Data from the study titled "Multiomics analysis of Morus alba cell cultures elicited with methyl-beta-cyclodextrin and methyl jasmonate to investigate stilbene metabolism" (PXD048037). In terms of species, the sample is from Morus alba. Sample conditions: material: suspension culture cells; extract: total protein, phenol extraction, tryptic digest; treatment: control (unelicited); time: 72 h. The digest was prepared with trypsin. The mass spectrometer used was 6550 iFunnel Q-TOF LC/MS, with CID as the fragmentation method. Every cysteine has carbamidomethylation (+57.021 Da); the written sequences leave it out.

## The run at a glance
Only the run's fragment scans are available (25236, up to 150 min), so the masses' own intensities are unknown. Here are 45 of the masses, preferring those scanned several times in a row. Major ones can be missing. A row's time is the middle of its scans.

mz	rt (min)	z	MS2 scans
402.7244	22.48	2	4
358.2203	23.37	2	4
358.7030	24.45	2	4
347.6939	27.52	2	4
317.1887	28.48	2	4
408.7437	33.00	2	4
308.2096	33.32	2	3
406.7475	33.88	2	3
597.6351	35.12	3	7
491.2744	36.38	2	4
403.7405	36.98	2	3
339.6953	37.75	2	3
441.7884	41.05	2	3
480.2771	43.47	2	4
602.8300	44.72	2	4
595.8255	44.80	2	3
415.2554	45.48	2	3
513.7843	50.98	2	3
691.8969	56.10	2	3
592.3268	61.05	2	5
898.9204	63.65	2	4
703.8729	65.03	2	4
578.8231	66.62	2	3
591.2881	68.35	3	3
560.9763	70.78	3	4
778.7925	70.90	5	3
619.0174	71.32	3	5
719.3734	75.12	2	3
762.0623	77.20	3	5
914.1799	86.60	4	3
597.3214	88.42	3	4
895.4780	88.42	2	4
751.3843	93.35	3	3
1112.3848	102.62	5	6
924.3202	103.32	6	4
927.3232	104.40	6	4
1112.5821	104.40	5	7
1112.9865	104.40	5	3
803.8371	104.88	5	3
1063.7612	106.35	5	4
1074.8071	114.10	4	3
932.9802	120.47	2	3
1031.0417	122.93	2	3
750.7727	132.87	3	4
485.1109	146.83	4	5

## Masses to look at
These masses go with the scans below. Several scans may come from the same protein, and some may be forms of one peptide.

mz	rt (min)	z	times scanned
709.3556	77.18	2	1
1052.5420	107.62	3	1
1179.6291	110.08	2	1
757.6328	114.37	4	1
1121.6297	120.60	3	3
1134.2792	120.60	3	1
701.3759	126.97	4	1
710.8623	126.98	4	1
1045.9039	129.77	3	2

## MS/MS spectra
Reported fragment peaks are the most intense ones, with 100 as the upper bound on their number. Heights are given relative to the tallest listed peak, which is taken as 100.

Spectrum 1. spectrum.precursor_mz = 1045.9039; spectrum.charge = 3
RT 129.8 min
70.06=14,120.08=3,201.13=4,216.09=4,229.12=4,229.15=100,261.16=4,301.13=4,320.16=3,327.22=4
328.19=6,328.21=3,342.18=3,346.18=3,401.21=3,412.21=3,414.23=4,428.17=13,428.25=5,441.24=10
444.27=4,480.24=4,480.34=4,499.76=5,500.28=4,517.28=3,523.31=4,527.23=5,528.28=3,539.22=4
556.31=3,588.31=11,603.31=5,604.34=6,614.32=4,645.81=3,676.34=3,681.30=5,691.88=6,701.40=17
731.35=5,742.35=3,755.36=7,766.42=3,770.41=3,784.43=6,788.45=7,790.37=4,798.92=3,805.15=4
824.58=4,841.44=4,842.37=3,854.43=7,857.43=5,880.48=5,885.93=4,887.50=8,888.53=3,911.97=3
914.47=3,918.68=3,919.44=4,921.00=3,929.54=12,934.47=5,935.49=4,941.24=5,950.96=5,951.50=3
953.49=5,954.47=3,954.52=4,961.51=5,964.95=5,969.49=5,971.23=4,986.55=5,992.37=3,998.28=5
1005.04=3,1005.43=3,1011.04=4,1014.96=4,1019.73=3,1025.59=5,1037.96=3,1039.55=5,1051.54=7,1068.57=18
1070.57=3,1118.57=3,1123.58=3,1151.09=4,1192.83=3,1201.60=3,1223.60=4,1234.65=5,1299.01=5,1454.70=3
What each peak is:
* 229.15 = y2
* 1068.57 = b10
* 701.40 = PPFVFL internal
* 70.06 = imm. P
* 929.54 = y8
* 588.31 = PPFVF internal
* 1051.54 = b10-NH3
* 784.43 = b7
* 328.19 = VVE internal
* 1234.65 = b12-H2O
* 428.25 = b4
* 969.49 = b9
* 523.31 = b5-H2O
* 841.44 = b8
* 342.18 = PPF internal
* 120.08 = imm. F
* 766.42 = b7-H2O
* 412.21 = QVPS internal
* 951.50 = b9-H2O
Possible sequences:
1) IVNTLNEGQVPSQDVVEVVVSPPFVFLPL [90%]

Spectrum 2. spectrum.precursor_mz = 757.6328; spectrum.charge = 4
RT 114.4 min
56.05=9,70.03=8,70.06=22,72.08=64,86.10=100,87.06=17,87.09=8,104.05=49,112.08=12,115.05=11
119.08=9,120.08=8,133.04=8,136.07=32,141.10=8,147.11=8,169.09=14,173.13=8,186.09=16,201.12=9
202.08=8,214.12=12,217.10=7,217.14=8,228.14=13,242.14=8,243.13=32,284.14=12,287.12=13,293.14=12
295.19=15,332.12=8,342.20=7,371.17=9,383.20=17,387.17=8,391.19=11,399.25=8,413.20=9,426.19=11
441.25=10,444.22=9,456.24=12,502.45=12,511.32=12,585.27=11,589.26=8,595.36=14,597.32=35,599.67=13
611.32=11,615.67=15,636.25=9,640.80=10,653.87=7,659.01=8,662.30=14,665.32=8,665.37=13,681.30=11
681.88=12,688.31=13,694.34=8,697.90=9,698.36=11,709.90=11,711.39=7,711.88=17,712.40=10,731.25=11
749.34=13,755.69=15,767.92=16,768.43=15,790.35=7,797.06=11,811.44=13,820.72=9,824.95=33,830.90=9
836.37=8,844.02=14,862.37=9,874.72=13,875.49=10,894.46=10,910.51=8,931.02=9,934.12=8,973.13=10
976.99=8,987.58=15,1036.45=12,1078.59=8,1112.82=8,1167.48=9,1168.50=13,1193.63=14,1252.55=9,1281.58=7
What each peak is:
* 86.10 = imm. L/I
* 72.08 = imm. V
* 104.05 = imm. M
* 597.32 = y10++
* 824.95 = y14++
* 136.07 = imm. Y
* 70.06 = imm. P
* 767.92 = y13++
* 186.09 = b3
* 1193.63 = y10
* 749.34 = b8
* 811.44 = y7
* 1036.45 = b11
* 284.14 = y5-H2O++
* 293.14 = y5++
* 585.27 = y5
* 698.36 = y6
* 391.19 = y3
* 931.02 = y16++
* 1167.48 = b12
* 836.37 = b9
* 1078.59 = y9-H2O
* 910.51 = y8
* 332.12 = AEM internal
* 711.39 = y12++
* 653.87 = y11++
Possible sequences:
1) GGAYTGEISAEMLVNLDIPWVIIGHSER [90%]

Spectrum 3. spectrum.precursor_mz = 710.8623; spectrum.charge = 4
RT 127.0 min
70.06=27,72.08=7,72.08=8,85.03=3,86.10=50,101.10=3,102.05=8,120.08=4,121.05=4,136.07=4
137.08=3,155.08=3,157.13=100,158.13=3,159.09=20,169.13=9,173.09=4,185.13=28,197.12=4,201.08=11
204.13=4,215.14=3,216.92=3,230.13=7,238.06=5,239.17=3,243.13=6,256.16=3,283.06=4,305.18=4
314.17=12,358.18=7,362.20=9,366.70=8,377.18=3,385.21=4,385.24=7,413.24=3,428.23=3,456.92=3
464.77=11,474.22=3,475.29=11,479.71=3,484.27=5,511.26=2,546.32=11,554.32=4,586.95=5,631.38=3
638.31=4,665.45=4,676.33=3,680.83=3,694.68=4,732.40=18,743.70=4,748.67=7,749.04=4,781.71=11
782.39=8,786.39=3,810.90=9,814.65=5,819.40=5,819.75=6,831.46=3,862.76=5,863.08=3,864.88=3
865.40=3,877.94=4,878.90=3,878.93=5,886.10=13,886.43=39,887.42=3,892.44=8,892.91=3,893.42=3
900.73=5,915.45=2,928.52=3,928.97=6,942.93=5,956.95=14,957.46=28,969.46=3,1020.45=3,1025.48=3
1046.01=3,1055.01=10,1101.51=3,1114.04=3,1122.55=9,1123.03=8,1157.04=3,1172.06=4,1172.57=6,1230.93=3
What each peak is:
* 157.13 = a2
* 86.10 = imm. L/I
* 185.13 = b2
* 70.06 = imm. P
* 159.09 = imm. W
* 732.40 = y7
* 314.17 = IAE internal
* 475.29 = y5
* 546.32 = y6
* 464.77 = y9++
* 1122.55 = y20++
* 366.70 = y7++
* 102.05 = imm. E
* 72.08 = imm. V
* 1172.57 = y21++ isotope
* 877.94 = y16++
* 204.13 = y2
* 305.18 = y3
* 385.21 = b4
* 173.09 = y4-NH3++
* 1172.06 = y21++
* 256.16 = b3
* 928.52 = y9
* 831.46 = y8
* 428.23 = WAIG internal
Possible sequences:
1) AIAELVSDWTNVVLAYEPVWAIGTGK with a calcium ion in place of two protons (+37.947 Da); the site is not settled [90%]

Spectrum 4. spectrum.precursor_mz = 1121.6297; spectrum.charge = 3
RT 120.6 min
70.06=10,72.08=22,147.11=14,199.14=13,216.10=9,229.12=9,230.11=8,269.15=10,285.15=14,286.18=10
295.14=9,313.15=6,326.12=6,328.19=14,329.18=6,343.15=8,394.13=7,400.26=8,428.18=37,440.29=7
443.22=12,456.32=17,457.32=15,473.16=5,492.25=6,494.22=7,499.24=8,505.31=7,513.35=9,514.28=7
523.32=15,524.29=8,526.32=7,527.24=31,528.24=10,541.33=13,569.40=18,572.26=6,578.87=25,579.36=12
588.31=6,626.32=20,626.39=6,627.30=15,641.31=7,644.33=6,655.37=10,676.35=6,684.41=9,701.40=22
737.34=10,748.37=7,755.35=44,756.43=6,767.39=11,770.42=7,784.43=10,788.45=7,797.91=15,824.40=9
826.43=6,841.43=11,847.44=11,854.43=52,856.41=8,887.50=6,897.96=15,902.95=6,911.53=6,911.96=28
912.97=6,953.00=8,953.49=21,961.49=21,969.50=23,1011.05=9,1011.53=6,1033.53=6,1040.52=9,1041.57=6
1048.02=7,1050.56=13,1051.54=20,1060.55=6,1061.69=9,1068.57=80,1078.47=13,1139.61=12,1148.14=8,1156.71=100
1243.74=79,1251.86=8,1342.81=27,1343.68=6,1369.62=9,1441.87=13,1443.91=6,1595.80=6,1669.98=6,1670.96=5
Compared with scan 1, the neutral mass is about 227.18 Da heavier. Recurring here: that scan's b7, b8, b9 and b10. Moved by the same mass: scan 1's y2 to 456.32 (y4 here), y8 to 1156.71 (y10 here).
What each peak is:
* 1156.71 = y10
* 1068.57 = b10
* 1243.74 = y11
* 428.18 = PSQD internal
* 527.24 = PSQDV internal
* 1342.81 = y12
* 578.87 = y10++
* 969.50 = b9
* 72.08 = imm. V
* 701.40 = PPFVFL internal
* 1051.54 = b10-NH3
* 569.40 = y5
* 456.32 = y4
* 523.32 = b5-H2O
* 328.19 = VVE internal
* 147.11 = y1
* 541.33 = b5
* 1441.87 = y13
* 1050.56 = b10-H2O
* 443.22 = NTLN internal
* 767.39 = b7-NH3
* 841.43 = b8
* 655.37 = b6
* 70.06 = imm. P
* 784.43 = b7
* 286.18 = VVS internal
* 824.40 = b8-NH3
* 295.14 = PSQ-H2O internal
* 1148.14 = y21++
* 313.15 = PSQ internal
* 329.18 = NTL internal
* 756.43 = a7
* 1669.98 = y15
Possible sequences:
1) IVNTLNEGQVPSQDVVEVVVSPPFVFLPLVK [90%]

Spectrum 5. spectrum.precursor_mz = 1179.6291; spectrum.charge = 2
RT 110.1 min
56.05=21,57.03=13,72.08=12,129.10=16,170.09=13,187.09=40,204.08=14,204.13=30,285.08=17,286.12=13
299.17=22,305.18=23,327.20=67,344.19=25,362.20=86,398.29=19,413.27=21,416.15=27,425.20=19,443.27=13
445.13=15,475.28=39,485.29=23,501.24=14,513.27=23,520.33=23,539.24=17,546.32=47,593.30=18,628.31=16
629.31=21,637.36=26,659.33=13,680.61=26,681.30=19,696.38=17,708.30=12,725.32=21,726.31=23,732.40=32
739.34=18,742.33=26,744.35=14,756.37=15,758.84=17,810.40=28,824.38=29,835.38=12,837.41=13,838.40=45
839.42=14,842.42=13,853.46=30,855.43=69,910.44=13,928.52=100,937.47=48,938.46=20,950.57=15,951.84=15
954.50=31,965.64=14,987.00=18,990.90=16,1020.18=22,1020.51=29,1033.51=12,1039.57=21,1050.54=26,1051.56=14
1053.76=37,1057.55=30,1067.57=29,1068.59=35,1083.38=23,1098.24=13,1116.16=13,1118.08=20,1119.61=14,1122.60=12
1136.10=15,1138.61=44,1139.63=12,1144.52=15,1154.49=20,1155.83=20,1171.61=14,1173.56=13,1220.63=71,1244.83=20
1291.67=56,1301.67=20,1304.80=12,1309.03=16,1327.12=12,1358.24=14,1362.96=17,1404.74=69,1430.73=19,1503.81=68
What each peak is:
* 928.52 = y9
* 362.20 = y4
* 1220.63 = y11
* 855.43 = b7
* 1404.74 = y13
* 1503.81 = y14
* 327.20 = b3
* 1291.67 = y12
* 937.47 = b8-NH3
* 546.32 = y6
* 838.40 = b7-NH3
* 1138.61 = b10
* 475.28 = y5
* 732.40 = y7
* 954.50 = b8
* 1057.55 = y10
* 204.13 = y2
* 1067.57 = b9
* 416.15 = NWD internal
* 1050.54 = b9-NH3
* 742.33 = b6
* 344.19 = y4-H2O
* 305.18 = y3
* 1039.57 = y10-H2O
* 725.32 = b6-NH3
* 1301.67 = b11
* 1430.73 = b12
* 129.10 = y1-H2O
* 628.31 = b5
* 837.41 = b7-H2O
* 72.08 = imm. V
Possible sequences:
1) VLNWDNIVLAYEPVWAIGTGK [99%]

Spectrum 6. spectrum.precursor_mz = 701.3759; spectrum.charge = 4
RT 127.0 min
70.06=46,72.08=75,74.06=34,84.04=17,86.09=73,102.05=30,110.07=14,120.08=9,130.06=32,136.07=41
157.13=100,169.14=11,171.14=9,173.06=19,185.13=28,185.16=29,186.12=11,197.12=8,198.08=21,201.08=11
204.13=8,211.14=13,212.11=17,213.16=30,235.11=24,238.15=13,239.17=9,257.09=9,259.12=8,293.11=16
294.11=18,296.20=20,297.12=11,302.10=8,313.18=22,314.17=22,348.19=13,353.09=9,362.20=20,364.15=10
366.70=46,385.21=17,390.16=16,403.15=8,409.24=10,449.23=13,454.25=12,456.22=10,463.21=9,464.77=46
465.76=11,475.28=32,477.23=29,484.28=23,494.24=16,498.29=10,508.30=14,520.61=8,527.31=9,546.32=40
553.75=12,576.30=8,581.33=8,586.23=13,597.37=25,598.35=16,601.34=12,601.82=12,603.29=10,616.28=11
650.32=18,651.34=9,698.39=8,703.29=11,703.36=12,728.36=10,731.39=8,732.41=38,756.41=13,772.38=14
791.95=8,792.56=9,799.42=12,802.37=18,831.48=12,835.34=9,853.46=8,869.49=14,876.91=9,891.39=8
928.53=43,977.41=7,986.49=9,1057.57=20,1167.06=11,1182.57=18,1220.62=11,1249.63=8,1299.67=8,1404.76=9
Relative to scan 3, the neutral mass is about 37.95 Da lighter. Recurring here: scan 3's b4, y2, y5, y6, y7, y8, y9 and y9++.
What each peak is:
* 157.13 = a2
* 72.08 = imm. V
* 86.09 = imm. L/I
* 70.06 = imm. P
* 464.77 = y9++
* 928.53 = y9
* 136.07 = imm. Y
* 546.32 = y6
* 732.41 = y7
* 475.28 = y5
* 213.16 = LV internal
* 477.23 = LAYE internal
* 185.13 = b2
* 597.37 = b6
* 235.11 = AY internal
* 314.17 = IAE internal
* 362.20 = y4
* 1057.57 = y10
* 1182.57 = b11-H2O
* 385.21 = b4
* 238.15 = y5++
* 348.19 = LAY internal
* 831.48 = y8
* 601.82 = y11-H2O++
* 454.25 = PVWA internal
* 799.42 = b8
* 1220.62 = y11
* 364.15 = AYE internal
* 498.29 = b5
* 1404.76 = y13
* 204.13 = y2
* 1299.67 = b12
Possible sequences:
1) AIAELVSDWTNVVLAYEPVWAIGTGK [98%]

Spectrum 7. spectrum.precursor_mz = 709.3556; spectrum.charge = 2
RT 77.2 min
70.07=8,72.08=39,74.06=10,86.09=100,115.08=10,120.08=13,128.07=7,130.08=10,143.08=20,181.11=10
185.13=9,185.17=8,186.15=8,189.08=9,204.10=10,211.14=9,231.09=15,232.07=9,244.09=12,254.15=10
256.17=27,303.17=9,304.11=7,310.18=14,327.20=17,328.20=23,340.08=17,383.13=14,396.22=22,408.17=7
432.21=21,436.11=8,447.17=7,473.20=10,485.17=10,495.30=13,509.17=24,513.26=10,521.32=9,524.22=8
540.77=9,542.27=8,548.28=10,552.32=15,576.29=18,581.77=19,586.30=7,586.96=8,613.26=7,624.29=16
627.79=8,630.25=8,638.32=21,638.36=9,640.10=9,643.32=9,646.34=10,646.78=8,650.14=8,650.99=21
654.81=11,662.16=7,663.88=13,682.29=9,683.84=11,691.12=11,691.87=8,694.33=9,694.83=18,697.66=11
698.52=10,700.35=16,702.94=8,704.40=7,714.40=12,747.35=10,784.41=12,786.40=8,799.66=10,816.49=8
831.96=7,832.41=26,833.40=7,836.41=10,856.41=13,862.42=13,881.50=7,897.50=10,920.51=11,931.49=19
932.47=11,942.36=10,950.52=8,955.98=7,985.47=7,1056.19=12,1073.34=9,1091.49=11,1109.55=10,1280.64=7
What each peak is:
* 86.09 = imm. L/I
* 72.08 = imm. V
* 256.17 = b2
* 832.41 = y7
* 638.32 = y11++
* 432.21 = y3
* 143.08 = b1
* 931.49 = y8
* 581.77 = y10++
* 700.35 = prec-H2O++
* 646.34 = y5
* 643.32 = b6
* 303.17 = y2
* 586.30 = b5
Possible sequences:
1) (+43.01)-VIACVGETLEQR [85%]
2) something else [15%]

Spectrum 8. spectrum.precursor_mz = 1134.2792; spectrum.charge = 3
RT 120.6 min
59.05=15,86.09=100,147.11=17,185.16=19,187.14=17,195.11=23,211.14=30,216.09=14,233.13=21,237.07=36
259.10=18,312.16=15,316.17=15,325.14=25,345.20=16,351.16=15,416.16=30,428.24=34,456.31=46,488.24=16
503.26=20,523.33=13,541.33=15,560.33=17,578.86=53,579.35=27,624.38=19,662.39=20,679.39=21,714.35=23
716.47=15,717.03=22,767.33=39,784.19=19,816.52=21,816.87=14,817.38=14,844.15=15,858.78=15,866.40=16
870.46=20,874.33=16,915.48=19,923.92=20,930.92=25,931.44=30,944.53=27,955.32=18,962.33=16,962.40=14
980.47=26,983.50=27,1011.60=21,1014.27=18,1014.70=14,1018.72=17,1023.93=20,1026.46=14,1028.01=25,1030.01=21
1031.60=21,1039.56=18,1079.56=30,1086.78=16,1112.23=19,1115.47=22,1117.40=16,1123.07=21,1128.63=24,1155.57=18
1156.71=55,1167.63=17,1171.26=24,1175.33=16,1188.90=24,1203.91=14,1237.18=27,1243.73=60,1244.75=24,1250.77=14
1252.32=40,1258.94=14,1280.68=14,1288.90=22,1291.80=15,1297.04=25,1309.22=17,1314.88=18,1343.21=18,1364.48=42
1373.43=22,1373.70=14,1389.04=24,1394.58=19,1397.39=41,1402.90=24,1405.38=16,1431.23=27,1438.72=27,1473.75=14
What each peak is:
* 86.09 = imm. L/I
* 1243.73 = y11
* 1156.71 = y10
* 578.86 = y10++
* 456.31 = y4
* 428.24 = b4
* 185.16 = a2
* 147.11 = y1
* 1309.22 = y24++
* 716.47 = y6
* 541.33 = b5
* 1280.68 = y23++
* 1373.70 = y25++
* 523.33 = b5-H2O
Possible sequences:
1) IVNTLNEGQVPSQDVVEVVVSPPFVFLPLVK with a calcium ion in place of two protons (+37.947 Da) (unlocalised) [40%]
2) something else [60%]

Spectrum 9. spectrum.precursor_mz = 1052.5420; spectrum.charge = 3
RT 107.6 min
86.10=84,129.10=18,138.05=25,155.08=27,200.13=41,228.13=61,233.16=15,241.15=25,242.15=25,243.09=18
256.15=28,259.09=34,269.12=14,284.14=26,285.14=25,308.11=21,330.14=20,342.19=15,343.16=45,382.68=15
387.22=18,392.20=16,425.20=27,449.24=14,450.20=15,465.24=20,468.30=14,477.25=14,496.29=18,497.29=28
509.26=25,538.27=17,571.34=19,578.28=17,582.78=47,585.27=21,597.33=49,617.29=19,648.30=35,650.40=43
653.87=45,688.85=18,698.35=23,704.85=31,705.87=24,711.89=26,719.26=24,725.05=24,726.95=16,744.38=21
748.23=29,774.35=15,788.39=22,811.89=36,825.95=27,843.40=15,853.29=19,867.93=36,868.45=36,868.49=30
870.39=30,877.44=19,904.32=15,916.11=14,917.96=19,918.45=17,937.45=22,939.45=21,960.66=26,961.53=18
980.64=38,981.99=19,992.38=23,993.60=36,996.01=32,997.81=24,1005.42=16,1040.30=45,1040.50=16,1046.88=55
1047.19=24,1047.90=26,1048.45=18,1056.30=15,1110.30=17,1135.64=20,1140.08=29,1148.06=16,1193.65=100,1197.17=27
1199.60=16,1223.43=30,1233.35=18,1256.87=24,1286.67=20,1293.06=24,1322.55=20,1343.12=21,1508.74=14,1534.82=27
Relative to scan 2, this peptide measures about 128.10 Da heavier. The peaks in common include that scan's y5, y6, y10, y10++ and y11++. Moved by the same mass: that scan's b8 to 877.44 (b9 here).
What each peak is:
* 1193.65 = y10
* 86.10 = imm. L/I
* 1046.88 = prec-NH3+++
* 597.33 = y10++
* 582.78 = b12++
* 653.87 = y11++
* 867.93 = b17++
* 648.30 = b13++
* 704.85 = b14++
* 1140.08 = y20++
* 1534.82 = y13
* 509.26 = b11-H2O++
* 698.35 = y6
* 585.27 = y5
* 981.99 = b19++
* 877.44 = b9
* 578.28 = b6
* 382.68 = b8++
* 477.25 = b5
Possible sequences:
1) KGGAYTGEISAEMLVNLDIPWVIIGHSER [90%]

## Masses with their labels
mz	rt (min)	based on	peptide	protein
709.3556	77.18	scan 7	(+43.01)-VIACVGETLEQR	Triosephosphate isomerase, cytosolic (W9S728)
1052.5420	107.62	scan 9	KGGAYTGEISAEMLVNLDIPWVIIGHSER	Triosephosphate isomerase, cytosolic (W9S728)
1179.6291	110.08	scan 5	VLNWDNIVLAYEPVWAIGTGK	a variant or close relative of Triosephosphate isomerase, cytosolic (W9S728)
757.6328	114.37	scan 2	GGAYTGEISAEMLVNLDIPWVIIGHSER	Triosephosphate isomerase, cytosolic (W9S728)
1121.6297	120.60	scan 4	IVNTLNEGQVPSQDVVEVVVSPPFVFLPLVK	Triosephosphate isomerase, cytosolic (W9S728)
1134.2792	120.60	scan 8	IVNTLNEGQVPSQDVVEVVVSPPFVFLPLVK with a calcium ion in place of two protons (+37.947 Da) (unlocalised) (only a guess)	Triosephosphate isomerase, cytosolic (W9S728), if the peptide is right
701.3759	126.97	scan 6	AIAELVSDWTNVVLAYEPVWAIGTGK	Triosephosphate isomerase, cytosolic (W9S728)
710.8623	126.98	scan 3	AIAELVSDWTNVVLAYEPVWAIGTGK with a calcium ion in place of two protons (+37.947 Da) (unlocalised)	Triosephosphate isomerase, cytosolic (W9S728)
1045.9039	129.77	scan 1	IVNTLNEGQVPSQDVVEVVVSPPFVFLPL	Triosephosphate isomerase, cytosolic (W9S728)

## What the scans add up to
- Scans 1, 2, 3, 4, 5, 6, 7 and 9: 7 peptides of Triosephosphate isomerase, cytosolic (L484_010743, W9S728, Morus notabilis) or of its close relatives. Scan 8 may belong here too.